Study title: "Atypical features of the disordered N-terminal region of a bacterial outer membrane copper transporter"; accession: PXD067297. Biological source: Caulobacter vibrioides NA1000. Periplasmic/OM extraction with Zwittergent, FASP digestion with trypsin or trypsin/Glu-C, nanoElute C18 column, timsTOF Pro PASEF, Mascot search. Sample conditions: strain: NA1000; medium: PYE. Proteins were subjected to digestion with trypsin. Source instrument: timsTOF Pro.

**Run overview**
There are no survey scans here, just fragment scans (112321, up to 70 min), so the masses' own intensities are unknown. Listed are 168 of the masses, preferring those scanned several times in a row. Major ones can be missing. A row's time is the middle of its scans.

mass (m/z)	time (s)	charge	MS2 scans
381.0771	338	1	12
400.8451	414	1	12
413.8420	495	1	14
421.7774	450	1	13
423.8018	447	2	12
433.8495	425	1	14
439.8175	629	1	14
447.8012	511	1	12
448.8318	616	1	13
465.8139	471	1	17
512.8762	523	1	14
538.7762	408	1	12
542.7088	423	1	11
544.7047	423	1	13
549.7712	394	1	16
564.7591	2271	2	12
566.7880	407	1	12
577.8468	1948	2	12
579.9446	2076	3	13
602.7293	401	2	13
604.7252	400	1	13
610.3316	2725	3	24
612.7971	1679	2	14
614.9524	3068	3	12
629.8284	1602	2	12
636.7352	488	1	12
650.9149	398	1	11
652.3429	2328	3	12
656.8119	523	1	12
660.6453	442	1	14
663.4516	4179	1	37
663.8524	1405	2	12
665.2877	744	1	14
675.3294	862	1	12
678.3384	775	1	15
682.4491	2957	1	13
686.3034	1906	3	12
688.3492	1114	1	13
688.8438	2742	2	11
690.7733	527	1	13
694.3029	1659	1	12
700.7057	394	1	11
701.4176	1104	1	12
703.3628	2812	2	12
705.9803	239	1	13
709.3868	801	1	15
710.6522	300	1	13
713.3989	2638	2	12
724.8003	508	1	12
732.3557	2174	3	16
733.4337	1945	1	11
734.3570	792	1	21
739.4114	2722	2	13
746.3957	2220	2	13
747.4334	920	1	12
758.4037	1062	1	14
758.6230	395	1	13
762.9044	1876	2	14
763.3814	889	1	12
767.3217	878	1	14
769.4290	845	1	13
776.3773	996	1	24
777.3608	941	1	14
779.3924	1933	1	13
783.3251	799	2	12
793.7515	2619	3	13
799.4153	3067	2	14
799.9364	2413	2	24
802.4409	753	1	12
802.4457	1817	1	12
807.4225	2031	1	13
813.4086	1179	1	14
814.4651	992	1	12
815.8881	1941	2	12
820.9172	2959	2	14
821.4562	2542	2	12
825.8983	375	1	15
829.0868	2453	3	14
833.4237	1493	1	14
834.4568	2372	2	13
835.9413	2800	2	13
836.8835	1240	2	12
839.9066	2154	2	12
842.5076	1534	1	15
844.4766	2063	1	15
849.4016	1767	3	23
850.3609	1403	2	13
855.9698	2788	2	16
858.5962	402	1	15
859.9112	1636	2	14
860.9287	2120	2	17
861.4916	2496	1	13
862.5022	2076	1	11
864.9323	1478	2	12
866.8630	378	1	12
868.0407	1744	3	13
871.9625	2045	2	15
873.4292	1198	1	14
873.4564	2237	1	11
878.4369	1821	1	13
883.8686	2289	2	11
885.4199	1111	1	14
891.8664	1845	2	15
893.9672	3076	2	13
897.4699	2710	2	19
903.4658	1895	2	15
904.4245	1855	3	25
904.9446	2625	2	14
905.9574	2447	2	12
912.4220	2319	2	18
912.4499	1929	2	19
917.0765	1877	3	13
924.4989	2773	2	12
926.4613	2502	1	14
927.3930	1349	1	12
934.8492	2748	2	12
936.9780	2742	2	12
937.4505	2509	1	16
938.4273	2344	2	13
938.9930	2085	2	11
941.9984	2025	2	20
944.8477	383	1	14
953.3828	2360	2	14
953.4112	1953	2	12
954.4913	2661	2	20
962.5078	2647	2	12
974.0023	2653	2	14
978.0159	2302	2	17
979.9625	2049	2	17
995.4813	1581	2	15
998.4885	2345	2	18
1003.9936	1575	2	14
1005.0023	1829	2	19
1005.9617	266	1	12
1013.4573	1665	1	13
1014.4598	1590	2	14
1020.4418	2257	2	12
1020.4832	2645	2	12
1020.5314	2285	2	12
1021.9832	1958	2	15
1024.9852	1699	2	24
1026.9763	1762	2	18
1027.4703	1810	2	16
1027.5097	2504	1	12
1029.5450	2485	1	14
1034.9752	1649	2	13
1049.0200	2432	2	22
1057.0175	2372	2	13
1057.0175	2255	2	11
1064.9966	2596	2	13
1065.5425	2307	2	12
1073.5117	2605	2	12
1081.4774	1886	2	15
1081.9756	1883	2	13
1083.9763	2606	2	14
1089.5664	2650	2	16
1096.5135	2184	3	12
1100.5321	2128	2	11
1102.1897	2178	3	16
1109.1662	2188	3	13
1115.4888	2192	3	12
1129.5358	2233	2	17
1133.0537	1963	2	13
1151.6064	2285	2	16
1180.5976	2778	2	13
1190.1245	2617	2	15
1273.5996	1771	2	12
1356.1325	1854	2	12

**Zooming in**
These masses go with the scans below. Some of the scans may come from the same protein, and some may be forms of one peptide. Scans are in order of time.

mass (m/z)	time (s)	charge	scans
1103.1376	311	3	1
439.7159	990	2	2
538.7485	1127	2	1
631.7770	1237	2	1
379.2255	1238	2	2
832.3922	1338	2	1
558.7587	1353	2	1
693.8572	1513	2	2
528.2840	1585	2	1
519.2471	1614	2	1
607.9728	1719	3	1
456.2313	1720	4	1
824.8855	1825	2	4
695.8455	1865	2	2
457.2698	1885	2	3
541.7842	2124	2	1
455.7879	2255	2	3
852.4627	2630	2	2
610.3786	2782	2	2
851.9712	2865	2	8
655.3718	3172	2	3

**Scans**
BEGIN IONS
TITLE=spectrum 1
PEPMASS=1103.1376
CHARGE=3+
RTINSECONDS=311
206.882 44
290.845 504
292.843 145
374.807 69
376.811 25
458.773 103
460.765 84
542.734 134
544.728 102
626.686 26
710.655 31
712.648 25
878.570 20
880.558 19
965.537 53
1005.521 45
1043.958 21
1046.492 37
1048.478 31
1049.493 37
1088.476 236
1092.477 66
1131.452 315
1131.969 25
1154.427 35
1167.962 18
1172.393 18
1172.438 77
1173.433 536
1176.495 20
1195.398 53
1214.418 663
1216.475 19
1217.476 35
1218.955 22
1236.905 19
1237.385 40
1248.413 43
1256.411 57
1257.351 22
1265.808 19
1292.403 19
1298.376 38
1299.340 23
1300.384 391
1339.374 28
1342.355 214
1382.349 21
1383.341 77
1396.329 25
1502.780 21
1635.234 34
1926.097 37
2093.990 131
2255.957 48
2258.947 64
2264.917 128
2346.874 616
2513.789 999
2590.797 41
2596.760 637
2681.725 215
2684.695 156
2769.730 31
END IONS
Sequence: unidentified

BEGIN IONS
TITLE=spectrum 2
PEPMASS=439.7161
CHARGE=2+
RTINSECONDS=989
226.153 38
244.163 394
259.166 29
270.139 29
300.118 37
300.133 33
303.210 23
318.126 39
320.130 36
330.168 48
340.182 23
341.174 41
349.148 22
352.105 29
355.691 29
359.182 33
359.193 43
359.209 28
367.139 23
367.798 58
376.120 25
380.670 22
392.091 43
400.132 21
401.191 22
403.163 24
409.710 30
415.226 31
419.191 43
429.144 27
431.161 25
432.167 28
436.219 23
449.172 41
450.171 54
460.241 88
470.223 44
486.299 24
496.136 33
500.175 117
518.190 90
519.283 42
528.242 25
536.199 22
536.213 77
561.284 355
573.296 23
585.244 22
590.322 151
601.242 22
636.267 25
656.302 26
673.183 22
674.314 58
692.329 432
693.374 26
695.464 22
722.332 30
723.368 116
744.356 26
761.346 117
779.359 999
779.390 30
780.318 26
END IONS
Sequence: VSMTTDPK
Reliability: 0.99
From: Ornithine carbamoyltransferase (argF, Q9A653)
Fragment matches: 244.163 (y(2) +PK); 359.193 (y(3) +D); 460.241 (y(4) +T); 561.284 (y(5) +T); 692.329 (y(6) +M); 779.359 (y(7) +S); 419.191 (b(4)); 226.153 (y(2)-H2O); 674.314 (y(6)-H2O); 761.346 (y(7)-H2O); 300.133 (b(3)-H2O); 401.191 (b(4)-H2O); 300.118 (TTD-H2O internal); 318.126 (TTD internal); 449.172 (MTTD internal)

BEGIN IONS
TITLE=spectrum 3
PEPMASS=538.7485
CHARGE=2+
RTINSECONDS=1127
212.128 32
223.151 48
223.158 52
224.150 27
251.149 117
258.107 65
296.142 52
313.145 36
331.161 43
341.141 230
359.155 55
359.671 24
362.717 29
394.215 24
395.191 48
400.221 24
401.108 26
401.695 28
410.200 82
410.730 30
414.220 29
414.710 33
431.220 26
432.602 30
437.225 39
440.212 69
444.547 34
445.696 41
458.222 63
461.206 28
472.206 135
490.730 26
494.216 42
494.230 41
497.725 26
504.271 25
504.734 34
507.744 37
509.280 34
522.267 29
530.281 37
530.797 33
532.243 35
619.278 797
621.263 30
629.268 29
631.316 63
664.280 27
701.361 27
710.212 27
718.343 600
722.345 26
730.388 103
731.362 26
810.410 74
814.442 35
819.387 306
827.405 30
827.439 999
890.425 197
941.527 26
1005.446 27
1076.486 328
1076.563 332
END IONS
Sequence: ADATVFC(+57.02)HR
Reliability: 0.99
From: N-acetylmuramate/N-acetylglucosamine kinase (amgK, Q9A2M2)
Fragment matches: 472.206 (y(3) +C(+57.02)HR); 619.278 (y(4) +F); 718.343 (y(5) +V); 359.671 (y(5)++); 819.387 (y(6) +T); 410.200 (y(6)++); 890.425 (y(7) +A); 1005.446 (y(8) +D); 258.107 (b(3) +ADA); 359.155 (b(4) +T); 458.222 (b(5) +V); 494.230 (y(8)-H2O++); 341.141 (b(4)-H2O); 440.212 (b(5)-H2O); 331.161 (a(4)); 1076.486 (parent)

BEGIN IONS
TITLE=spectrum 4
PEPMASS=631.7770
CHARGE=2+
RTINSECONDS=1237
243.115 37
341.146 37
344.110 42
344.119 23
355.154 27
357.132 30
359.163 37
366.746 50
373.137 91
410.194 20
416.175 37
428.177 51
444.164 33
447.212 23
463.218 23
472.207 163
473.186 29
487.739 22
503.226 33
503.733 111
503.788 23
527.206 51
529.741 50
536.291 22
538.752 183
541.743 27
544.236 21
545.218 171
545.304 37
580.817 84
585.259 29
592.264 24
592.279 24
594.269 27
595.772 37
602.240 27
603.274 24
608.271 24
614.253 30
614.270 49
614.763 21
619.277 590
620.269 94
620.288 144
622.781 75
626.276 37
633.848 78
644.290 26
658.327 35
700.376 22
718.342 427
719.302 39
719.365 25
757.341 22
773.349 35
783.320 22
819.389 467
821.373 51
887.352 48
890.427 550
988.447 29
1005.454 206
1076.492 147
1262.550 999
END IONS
Relative to scan 3, the neutral mass is about 186.06 Da heavier. The peaks in common include that scan's y(3), y(4), y(5), y(6), y(6)++, y(7) and y(8). Moved by the same mass: scan 3's b(3) to 444.164 (b(5) here), b(4) to 545.218 (b(6) here), b(5) to 644.290 (b(7) here).
Sequence: GEADATVFC(+57.02)HR
Reliability: 0.99
From: N-acetylmuramate/N-acetylglucosamine kinase (amgK, Q9A2M2)
Fragment matches: 472.207 (y(3) +C(+57.02)HR); 619.277 (y(4) +F); 718.342 (y(5) +V); 819.389 (y(6) +T); 410.194 (y(6)++); 890.427 (y(7) +A); 1005.454 (y(8) +D); 503.226 (y(8)++); 1076.492 (y(9) +A); 538.752 (y(9)++); 603.274 (y(10)++ +E); 373.137 (b(4)); 444.164 (b(5) +A); 545.218 (b(6) +T); 644.290 (b(7) +V); 602.240 (y(4)-NH3); 529.741 (y(9)-H2O++); 594.269 (y(10)-H2O++); 527.206 (b(6)-H2O); 626.276 (b(7)-H2O); 773.349 (b(8)-H2O); 416.175 (a(5)); 622.781 (parent-H2O++); 1262.550 (parent); 544.236 (VFC(+57.02)H internal)

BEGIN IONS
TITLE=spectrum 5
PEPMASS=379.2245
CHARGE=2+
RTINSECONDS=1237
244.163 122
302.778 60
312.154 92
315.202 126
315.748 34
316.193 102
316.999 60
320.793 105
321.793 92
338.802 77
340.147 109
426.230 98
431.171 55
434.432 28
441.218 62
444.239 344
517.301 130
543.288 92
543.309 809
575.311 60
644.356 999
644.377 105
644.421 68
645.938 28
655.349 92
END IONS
Sequence: ITVEAPK
Reliability: 0.99
From: Sec-independent protein translocase protein TatB (tatB, B8GX56)
Fragment matches: 244.163 (y(2) +PK); 315.202 (y(3) +A); 444.239 (y(4) +E); 543.309 (y(5) +V); 644.356 (y(6) +T); 426.230 (y(4)-H2O)

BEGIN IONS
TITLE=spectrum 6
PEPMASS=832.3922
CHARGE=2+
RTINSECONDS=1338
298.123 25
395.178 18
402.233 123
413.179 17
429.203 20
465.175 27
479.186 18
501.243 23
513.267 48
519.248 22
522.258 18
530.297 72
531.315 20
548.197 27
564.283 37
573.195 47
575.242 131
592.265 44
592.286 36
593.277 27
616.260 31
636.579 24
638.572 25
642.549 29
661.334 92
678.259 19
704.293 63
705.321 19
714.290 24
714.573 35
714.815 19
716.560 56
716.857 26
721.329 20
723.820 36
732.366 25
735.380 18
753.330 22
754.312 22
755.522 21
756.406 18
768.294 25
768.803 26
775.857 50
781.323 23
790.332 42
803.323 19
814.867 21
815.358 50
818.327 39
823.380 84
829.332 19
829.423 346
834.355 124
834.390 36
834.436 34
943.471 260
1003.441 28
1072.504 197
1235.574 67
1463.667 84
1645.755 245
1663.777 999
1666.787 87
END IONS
Sequence: LSGGNYENPAMQGPTK
Reliability: 0.99
From: NADH-dependent flavin oxidoreductase (CCNA_03179, A0A0H3CAY7)
Fragment matches: 402.233 (y(4)); 530.297 (y(5) +Q); 661.334 (y(6) +M); 732.366 (y(7) +A); 829.423 (y(8) +P); 943.471 (y(9) +N); 1072.504 (y(10) +E); 1235.574 (y(11) +Y); 1463.667 (y(14) +GGN); 775.857 (y(15)++ +S); 429.203 (b(5)); 592.265 (b(6) +Y); 721.329 (b(7) +E); 1003.441 (b(10) +NPA); 513.267 (y(5)-NH3); 723.820 (y(14)-NH3++); 575.242 (b(6)-NH3); 704.293 (b(7)-NH3); 818.327 (b(8)-NH3); 823.380 (parent-H2O++); 1663.777 (parent)

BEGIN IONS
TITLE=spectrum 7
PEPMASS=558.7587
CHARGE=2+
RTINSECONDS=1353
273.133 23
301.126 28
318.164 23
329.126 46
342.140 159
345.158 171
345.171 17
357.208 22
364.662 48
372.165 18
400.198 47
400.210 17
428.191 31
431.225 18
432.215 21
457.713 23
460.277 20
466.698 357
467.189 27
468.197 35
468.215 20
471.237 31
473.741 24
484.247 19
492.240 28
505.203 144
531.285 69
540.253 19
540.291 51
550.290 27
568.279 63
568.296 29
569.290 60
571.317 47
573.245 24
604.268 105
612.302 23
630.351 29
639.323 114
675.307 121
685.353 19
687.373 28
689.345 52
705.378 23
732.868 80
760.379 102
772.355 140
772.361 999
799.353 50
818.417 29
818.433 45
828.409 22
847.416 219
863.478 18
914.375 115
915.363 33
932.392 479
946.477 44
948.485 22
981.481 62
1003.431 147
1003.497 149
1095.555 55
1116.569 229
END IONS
Sequence: IAC(+57.02)PAVYHAD
Reliability: 0.99
From: Ornithine carbamoyltransferase (argF, Q9A653)
Fragment matches: 342.140 (y(3) +HAD); 505.203 (y(4) +Y); 604.268 (y(5) +V); 675.307 (y(6) +A); 772.361 (y(7) +P); 932.392 (y(8) +C(+57.02)); 466.698 (y(8)++); 1003.431 (y(9) +A); 345.158 (b(3) +IAC(+57.02)); 492.240 (b(9)++); 914.375 (y(8)-H2O); 273.133 (YH-CO internal); 301.126 (YH internal); 329.126 (AC(+57.02)P internal); 372.165 (YHA internal); 400.198 (VYH internal); 428.191 (C(+57.02)PAV internal); 431.225 (PAVY internal); 471.237 (AVYH internal); 639.323 (PAVYHA internal)

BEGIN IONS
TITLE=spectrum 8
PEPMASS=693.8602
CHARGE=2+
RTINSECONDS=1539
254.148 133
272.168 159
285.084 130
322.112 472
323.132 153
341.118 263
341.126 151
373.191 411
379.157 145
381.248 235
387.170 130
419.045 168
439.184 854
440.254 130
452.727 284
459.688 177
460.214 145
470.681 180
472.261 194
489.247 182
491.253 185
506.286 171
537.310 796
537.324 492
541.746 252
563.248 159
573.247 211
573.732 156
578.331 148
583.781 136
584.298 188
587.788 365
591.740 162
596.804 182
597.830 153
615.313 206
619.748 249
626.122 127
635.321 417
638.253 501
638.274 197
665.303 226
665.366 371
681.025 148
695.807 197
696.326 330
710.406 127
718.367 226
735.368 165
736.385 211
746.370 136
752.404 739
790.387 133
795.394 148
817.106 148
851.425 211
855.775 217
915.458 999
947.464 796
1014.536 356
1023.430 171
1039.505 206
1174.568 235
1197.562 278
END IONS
Sequence: IVC(+57.02)VYSQPPAPR
Reliability: 0.99
From: Methionyl-tRNA formyltransferase (fmt, B8GYF1)
Fragment matches: 272.168 (y(2) +PR); 440.254 (y(4) +PA); 537.310 (y(5) +P); 665.366 (y(6) +Q); 752.404 (y(7) +S); 915.458 (y(8) +Y); 1014.536 (y(9) +V); 1174.568 (y(10) +C(+57.02)); 587.788 (y(10)++); 373.191 (b(3) +IVC(+57.02)); 472.261 (b(4) +V); 635.321 (b(5) +Y); 947.464 (b(8) +SQP); 735.368 (y(7)-NH3)

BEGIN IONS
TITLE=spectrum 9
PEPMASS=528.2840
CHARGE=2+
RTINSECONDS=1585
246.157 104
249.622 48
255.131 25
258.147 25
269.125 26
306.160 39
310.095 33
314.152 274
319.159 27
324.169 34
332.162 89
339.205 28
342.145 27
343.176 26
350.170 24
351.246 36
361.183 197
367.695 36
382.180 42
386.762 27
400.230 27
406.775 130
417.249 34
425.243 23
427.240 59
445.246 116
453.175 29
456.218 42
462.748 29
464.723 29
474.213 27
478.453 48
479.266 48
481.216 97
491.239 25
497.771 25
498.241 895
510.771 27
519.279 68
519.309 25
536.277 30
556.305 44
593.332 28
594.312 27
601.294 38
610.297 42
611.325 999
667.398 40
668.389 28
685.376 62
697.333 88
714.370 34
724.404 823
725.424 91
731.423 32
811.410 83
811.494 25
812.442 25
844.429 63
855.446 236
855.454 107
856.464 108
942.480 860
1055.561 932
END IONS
Sequence: LSMLLHDAR
Reliability: 0.99
From: N-acetylmuramate/N-acetylglucosamine kinase (amgK, Q9A2M2)
Fragment matches: 246.157 (y(2) +AR); 361.183 (y(3) +D); 498.241 (y(4) +H); 249.622 (y(4)++); 611.325 (y(5) +L); 724.404 (y(6) +L); 855.454 (y(7) +M); 942.480 (y(8) +S); 332.162 (b(3) +LSM); 445.246 (b(4) +L); 343.176 (y(3)-H2O); 481.216 (y(4)-NH3); 462.748 (y(8)-H2O++); 314.152 (b(3)-H2O); 427.240 (b(4)-H2O); 417.249 (a(4)); 519.279 (parent-H2O++); 1055.561 (parent); 856.464 (y(7) isotope)

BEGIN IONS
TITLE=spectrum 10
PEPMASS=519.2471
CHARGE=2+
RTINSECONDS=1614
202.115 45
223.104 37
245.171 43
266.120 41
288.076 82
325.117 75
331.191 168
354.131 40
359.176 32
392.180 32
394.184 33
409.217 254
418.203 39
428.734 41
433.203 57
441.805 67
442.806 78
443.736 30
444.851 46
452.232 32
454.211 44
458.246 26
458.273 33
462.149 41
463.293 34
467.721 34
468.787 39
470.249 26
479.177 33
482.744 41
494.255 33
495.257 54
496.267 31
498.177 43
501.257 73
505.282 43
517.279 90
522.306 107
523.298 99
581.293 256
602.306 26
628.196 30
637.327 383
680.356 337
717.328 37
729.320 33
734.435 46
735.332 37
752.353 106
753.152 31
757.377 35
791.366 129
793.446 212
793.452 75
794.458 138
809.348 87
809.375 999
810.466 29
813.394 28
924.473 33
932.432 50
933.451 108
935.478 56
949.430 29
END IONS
Sequence: DLGDDLYAR
Reliability: 0.99
From: N-acetylmuramate/N-acetylglucosamine kinase (amgK, Q9A2M2)
Fragment matches: 409.217 (y(3) +YAR); 522.306 (y(4) +L); 637.327 (y(5) +D); 752.353 (y(6) +D); 809.375 (y(7) +G); 735.332 (y(6)-NH3); 791.366 (y(7)-H2O); 498.177 (b(5)-H2O); 392.180 (DLY internal)

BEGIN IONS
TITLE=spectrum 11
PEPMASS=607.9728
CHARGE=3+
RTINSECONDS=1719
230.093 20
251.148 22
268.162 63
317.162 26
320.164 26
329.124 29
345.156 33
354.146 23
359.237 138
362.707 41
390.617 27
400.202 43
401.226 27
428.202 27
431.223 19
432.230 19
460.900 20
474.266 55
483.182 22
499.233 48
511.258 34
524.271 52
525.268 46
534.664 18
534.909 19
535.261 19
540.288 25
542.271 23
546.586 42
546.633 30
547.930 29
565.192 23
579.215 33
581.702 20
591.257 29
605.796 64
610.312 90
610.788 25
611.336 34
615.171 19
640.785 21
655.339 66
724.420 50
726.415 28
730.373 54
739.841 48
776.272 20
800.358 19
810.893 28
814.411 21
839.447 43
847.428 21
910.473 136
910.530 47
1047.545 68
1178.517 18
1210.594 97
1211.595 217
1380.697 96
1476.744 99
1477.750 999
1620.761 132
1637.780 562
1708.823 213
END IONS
Relative to scan 7, this peptide measures about 705.39 Da heavier. The peaks in common include scan 7's b(3). Shifted by that mass: scan 7's y(3) to 1047.545 (y(9) here), y(4) to 1210.594 (y(10) here), y(6) to 1380.697 (y(12) here), y(7) to 1477.750 (y(13) here), y(8) to 1637.780 (y(14) here).
Sequence: IAC(+57.02)PAVYHADLHDLAR
Reliability: 0.99
From: Ornithine carbamoyltransferase (argF, Q9A653)
Fragment matches: 359.237 (y(3) +LAR); 474.266 (y(4) +D); 611.336 (y(5) +H); 724.420 (y(6) +L); 362.707 (y(6)++); 839.447 (y(7) +D); 910.473 (y(8) +A); 1047.545 (y(9) +H); 524.271 (y(9)++); 1210.594 (y(10) +Y); 605.796 (y(10)++); 655.339 (y(11)++ +V); 1380.697 (y(12) +A); 1477.750 (y(13) +P); 1637.780 (y(14) +C(+57.02)); 1708.823 (y(15) +A); 345.156 (b(3) +IAC(+57.02)); 1211.595 (b(11)); 730.373 (y(13)-H2O++); 1620.761 (y(14)-NH3); 810.893 (y(14)-NH3++); 317.162 (a(3)); 251.148 (LH internal); 329.124 (AC(+57.02)P internal)

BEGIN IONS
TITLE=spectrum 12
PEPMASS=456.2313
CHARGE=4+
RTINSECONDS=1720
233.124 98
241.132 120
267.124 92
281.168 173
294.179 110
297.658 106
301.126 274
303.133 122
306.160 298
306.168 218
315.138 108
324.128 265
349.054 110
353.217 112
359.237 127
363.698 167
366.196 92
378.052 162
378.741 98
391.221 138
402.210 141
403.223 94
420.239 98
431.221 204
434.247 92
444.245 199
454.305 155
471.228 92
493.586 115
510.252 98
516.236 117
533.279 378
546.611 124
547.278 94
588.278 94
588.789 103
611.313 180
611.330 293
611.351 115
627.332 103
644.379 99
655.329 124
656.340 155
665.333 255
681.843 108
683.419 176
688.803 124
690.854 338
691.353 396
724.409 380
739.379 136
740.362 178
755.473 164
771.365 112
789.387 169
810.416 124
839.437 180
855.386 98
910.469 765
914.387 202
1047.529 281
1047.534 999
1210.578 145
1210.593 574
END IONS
Same neutral mass as scan 11, at another charge and at about the same time. Shared peaks include that scan's y(3), y(5), y(6), y(7), y(8), y(9), y(10) and y(11)++.
Sequence: IAC(+57.02)PAVYHADLHDLAR
Reliability: 0.99
From: Ornithine carbamoyltransferase (argF, Q9A653)
Fragment matches: 359.237 (y(3) +LAR); 611.330 (y(5) +HD); 306.168 (y(5)++); 724.409 (y(6) +L); 839.437 (y(7) +D); 910.469 (y(8) +A); 1047.534 (y(9) +H); 1210.593 (y(10) +Y); 655.329 (y(11)++ +V); 690.854 (y(12)++ +A); 739.379 (y(13)++ +P); 297.658 (y(5)-NH3++); 681.843 (y(12)-H2O++); 324.128 (HAD internal); 691.353 (y(12)++ isotope)

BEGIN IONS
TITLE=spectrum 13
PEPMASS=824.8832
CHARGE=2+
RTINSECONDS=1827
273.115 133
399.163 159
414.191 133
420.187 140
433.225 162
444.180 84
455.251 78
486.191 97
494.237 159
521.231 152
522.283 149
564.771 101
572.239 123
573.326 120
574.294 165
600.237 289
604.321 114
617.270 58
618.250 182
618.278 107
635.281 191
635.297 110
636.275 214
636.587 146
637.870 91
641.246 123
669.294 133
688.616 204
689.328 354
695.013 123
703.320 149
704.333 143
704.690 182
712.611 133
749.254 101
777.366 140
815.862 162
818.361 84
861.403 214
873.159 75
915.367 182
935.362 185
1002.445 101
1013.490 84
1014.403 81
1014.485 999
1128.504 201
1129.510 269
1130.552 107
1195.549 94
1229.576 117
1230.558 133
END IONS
Sequence: SGQFTNPVQ(+0.98)DAADAAR
Reliability: 0.90
From: Sec-independent protein translocase protein TatB (tatB, B8GX56)
Fragment matches: 574.294 (y(6)); 689.328 (y(7) +D); 818.361 (y(8) +Q(+0.98)); 1014.485 (y(10) +PV); 564.771 (y(11)++ +N); 1229.576 (y(12) +T); 273.115 (b(3) +SGQ); 420.187 (b(4) +F); 521.231 (b(5) +T); 635.281 (b(6) +N); 617.270 (b(6)-H2O); 618.250 (b(6)-NH3); 1128.504 (b(11)-H2O); 815.862 (parent-H2O++); 1129.510 (b(11)-H2O isotope)

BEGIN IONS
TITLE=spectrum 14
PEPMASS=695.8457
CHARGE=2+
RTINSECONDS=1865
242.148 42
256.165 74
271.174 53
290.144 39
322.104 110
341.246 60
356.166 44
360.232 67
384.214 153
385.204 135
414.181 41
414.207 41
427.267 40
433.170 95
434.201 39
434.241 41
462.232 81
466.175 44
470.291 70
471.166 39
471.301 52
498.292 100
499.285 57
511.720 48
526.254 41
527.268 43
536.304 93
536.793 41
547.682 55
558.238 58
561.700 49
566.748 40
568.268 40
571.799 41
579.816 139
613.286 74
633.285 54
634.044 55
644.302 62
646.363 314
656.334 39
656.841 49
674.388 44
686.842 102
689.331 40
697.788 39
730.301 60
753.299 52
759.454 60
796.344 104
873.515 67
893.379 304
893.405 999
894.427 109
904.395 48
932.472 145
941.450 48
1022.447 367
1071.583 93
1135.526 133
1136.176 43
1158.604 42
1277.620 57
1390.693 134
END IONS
Sequence: LAALEPYQ(+0.98)VDDR
Reliability: 0.95
From: Ornithine carbamoyltransferase (argF, Q9A653)
Fragment matches: 290.144 (y(2) +DR); 633.285 (y(5) +Q(+0.98)VD); 796.344 (y(6) +Y); 893.405 (y(7) +P); 1022.447 (y(8) +E); 511.720 (y(8)++); 1135.526 (y(9) +L); 568.268 (y(9)++); 1277.620 (y(11) +AA); 256.165 (b(3) +LAA); 498.292 (b(5) +LE); 686.842 (parent-H2O++); 1390.693 (parent)

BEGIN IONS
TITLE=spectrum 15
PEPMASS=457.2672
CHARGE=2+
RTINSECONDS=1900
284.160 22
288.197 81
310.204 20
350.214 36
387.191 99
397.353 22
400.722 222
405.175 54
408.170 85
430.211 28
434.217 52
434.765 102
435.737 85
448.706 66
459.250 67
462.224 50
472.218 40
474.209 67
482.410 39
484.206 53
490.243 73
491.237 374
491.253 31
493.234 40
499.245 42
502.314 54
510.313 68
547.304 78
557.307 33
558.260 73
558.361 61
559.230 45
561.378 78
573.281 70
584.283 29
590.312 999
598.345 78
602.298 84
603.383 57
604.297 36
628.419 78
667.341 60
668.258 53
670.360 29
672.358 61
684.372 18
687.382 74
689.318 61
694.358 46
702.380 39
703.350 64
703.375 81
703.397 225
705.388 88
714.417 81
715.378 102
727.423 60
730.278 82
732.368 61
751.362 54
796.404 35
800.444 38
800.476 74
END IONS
Sequence: LPIVGMGAR
Reliability: 0.99
From: pyridoxal kinase (CCNA_00256, A0A0H3C5I0)
Fragment matches: 434.217 (y(4)); 491.237 (y(5) +G); 590.312 (y(6) +V); 703.397 (y(7) +I); 800.444 (y(8) +P); 400.722 (y(8)++); 474.209 (y(5)-NH3); 573.281 (y(6)-NH3)

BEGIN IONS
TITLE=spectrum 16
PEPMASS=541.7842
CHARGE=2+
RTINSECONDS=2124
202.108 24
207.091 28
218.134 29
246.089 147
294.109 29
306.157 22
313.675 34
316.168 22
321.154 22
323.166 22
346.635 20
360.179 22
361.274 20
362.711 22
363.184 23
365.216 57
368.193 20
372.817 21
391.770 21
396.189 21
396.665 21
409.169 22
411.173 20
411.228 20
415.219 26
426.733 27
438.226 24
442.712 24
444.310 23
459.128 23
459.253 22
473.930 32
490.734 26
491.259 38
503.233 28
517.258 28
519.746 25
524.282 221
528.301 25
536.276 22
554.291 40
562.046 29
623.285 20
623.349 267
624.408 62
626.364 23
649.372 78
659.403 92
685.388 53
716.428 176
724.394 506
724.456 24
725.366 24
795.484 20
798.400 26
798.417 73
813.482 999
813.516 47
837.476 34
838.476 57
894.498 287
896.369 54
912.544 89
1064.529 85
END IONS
Sequence: GMGLTVTTFR
Reliability: 0.99
From: Nucleoside-diphosphate-sugar epimerase (CCNA_01108, A0A0H3C7B7)
Fragment matches: 524.282 (y(4)); 623.349 (y(5) +V); 724.394 (y(6) +T); 837.476 (y(7) +L); 894.498 (y(8) +G); 246.089 (b(3) +GMG)

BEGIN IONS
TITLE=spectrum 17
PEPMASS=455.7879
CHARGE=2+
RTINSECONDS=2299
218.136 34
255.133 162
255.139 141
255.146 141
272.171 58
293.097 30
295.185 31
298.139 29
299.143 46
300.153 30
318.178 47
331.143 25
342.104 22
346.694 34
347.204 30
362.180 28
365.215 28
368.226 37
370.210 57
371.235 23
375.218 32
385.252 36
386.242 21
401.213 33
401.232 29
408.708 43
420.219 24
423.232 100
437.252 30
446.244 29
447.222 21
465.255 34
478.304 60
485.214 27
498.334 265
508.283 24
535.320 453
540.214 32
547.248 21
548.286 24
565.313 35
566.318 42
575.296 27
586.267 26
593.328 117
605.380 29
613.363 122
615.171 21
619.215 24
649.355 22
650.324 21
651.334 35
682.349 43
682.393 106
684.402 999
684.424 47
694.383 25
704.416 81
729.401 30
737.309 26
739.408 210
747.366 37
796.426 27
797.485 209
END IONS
Sequence: IIADLIPR
Reliability: 0.99
From: pyridoxal kinase (CCNA_00256, A0A0H3C5I0)
Fragment matches: 272.171 (y(2) +PR); 385.252 (y(3) +I); 498.334 (y(4) +L); 613.363 (y(5) +D); 684.402 (y(6) +A); 797.485 (y(7) +I); 255.146 (y(2)-NH3); 368.226 (y(3)-NH3); 300.153 (IAD internal)

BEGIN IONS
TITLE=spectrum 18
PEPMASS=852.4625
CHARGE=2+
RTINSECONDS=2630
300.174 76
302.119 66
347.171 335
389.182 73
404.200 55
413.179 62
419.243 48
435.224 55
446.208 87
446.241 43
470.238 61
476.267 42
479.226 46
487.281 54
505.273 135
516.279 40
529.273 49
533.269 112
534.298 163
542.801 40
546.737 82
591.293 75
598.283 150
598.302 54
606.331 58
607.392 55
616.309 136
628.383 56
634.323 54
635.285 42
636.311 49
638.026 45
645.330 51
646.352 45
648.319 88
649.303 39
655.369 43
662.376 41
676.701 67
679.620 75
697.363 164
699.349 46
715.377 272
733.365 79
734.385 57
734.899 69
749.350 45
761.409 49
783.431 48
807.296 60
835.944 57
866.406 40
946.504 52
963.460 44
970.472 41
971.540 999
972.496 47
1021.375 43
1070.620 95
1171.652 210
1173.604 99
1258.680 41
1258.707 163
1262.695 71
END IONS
Sequence: FAQVSTVPIIN(+0.98)GLTDK
Reliability: 0.95
From: Ornithine carbamoyltransferase (argF, Q9A653)
Fragment matches: 476.267 (y(4)); 648.319 (y(6) +N(+0.98)G); 761.409 (y(7) +I); 971.540 (y(9) +PI); 1070.620 (y(10) +V); 1258.680 (y(12) +ST); 347.171 (b(3) +FAQ); 446.241 (b(4) +V); 533.269 (b(5) +S); 634.323 (b(6) +T); 1171.652 (b(11)); 734.899 (y(14)-NH3++); 616.309 (b(6)-H2O); 715.377 (b(7)-H2O); 505.273 (a(5))

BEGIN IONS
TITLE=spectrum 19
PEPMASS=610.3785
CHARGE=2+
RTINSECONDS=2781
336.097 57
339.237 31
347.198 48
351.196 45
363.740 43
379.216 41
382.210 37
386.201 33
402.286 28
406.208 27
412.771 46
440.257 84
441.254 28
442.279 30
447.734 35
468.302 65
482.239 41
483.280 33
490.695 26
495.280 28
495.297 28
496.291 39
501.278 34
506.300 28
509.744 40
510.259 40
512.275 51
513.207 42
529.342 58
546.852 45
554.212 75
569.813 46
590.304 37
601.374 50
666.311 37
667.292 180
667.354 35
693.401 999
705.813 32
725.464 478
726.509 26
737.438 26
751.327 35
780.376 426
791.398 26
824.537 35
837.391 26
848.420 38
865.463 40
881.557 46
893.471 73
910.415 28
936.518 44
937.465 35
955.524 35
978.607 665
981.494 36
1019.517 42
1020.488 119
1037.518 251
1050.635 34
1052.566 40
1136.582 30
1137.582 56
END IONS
Sequence: GALPGVPVIGIAR
Reliability: 0.60
From: NADH-dependent flavin oxidoreductase (CCNA_03179, A0A0H3CAY7), if the peptide is right
Fragment matches: 529.342 (y(5)); 725.464 (y(7) +PV); 824.537 (y(8) +V); 412.771 (y(8)++); 881.557 (y(9) +G); 978.607 (y(10) +P); 495.297 (b(6)); 601.374 (parent-H2O++)

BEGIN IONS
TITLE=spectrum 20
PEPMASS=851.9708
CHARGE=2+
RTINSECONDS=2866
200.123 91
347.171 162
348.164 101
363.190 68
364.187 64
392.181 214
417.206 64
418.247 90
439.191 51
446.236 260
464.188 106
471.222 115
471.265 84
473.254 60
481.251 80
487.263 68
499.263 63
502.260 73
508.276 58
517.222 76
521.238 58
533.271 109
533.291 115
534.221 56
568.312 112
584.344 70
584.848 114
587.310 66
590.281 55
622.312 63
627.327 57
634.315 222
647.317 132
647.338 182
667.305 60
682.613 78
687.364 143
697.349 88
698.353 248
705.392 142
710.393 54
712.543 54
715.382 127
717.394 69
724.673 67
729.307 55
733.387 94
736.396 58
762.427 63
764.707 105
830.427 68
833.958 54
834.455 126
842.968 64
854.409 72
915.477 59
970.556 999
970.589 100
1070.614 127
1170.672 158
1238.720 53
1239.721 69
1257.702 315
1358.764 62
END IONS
Relative to scan 18, this peptide measures about 0.98 Da lighter. Recurring here: scan 18's b(3), b(4), b(5) and b(6). Shifted by that mass: that scan's y(6) to 647.338, y(9) to 970.556, y(12) to 1257.702.
Sequence: FAQVSTVPIINGLTDK
Reliability: 0.99
From: Ornithine carbamoyltransferase (argF, Q9A653)
Fragment matches: 363.190 (y(3) +TDK); 533.291 (y(5) +GL); 647.338 (y(6) +N); 970.556 (y(9) +PII); 1257.702 (y(12) +STV); 347.171 (b(3) +FAQ); 446.236 (b(4) +V); 533.271 (b(5) +S); 634.315 (b(6) +T); 733.387 (b(7) +V); 830.427 (b(8) +P); 715.382 (b(7)-H2O); 418.247 (a(4)); 705.392 (a(7)); 842.968 (parent-H2O++)

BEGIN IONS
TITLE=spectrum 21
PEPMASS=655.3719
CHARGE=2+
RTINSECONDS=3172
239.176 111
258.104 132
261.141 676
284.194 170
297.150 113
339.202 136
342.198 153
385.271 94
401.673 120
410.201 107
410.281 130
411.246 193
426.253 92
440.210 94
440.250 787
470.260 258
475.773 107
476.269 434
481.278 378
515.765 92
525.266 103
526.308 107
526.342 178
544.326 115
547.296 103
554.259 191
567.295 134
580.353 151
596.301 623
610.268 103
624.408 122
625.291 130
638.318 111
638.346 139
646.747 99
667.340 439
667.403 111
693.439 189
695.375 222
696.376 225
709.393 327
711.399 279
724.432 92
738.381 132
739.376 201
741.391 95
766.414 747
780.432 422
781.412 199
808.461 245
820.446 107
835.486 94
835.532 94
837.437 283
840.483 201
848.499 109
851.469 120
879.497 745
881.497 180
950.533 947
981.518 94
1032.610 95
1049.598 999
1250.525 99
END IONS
Sequence: VLAADPAAGLAVLE
Reliability: 0.99
From: N-acetylmuramate/N-acetylglucosamine kinase (amgK, Q9A2M2)
Fragment matches: 261.141 (y(2) +LE); 544.326 (y(5) +LAV); 840.483 (y(9)); 284.194 (b(3) +VLA); 470.260 (b(5) +AD); 638.346 (b(7) +PA); 709.393 (b(8) +A); 766.414 (b(9) +G); 879.497 (b(10) +L); 950.533 (b(11) +A); 1049.598 (b(12) +V); 342.198 (y(3)-H2O); 481.278 (PAAGLA internal)

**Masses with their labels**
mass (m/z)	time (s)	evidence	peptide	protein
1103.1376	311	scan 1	unlabelled	-
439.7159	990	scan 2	VSMTTDPK	argF
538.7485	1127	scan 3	ADATVFC(+57.02)HR	amgK
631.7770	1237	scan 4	GEADATVFC(+57.02)HR	amgK
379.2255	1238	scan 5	ITVEAPK	tatB
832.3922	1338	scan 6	LSGGNYENPAMQGPTK	NADH-dependent flavin oxidoreductase (A0A0H3CAY7)
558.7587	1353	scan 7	IAC(+57.02)PAVYHAD	argF
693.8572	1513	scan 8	IVC(+57.02)VYSQPPAPR	fmt
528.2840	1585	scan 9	LSMLLHDAR	amgK
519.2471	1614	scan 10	DLGDDLYAR	amgK
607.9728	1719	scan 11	IAC(+57.02)PAVYHADLHDLAR	argF
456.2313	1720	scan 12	IAC(+57.02)PAVYHADLHDLAR	argF
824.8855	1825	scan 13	SGQFTNPVQ(+0.98)DAADAAR	tatB
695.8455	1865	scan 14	LAALEPYQ(+0.98)VDDR	argF
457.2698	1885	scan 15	LPIVGMGAR	pyridoxal kinase (A0A0H3C5I0)
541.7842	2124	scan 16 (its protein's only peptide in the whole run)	GMGLTVTTFR	Nucleoside-diphosphate-sugar epimerase (A0A0H3C7B7) (rests on one peptide)
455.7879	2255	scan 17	IIADLIPR	pyridoxal kinase (A0A0H3C5I0)
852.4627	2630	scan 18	FAQVSTVPIIN(+0.98)GLTDK	argF
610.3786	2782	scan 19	GALPGVPVIGIAR (uncertain)	NADH-dependent flavin oxidoreductase (A0A0H3CAY7), if the peptide is right
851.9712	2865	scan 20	FAQVSTVPIINGLTDK	argF
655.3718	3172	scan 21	VLAADPAAGLAVLE	amgK

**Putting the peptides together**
- Scans 2, 7, 11, 12, 14, 18 and 20: 5 peptides of Ornithine carbamoyltransferase (argF, Q9A653). These scans cover residues 120-135, 186-201, 209-216 and 242-253 of its 311 residues.
- Scans 3, 4, 9, 10 and 21: 5 peptides of N-acetylmuramate/N-acetylglucosamine kinase (amgK, Q9A2M2). These scans cover residues 106-128, 214-224 and 260-268 of its 363 residues.
- Scans 5 and 13: 2 peptides of Sec-independent protein translocase protein TatB (tatB, B8GX56). These scans cover residues 72-87 and 172-178 of its 200 residues.
- Scans 15 and 17: 2 peptides of pyridoxal kinase (CCNA_00256, A0A0H3C5I0). These scans cover residues 138-145 and 261-269 of its 283 residues.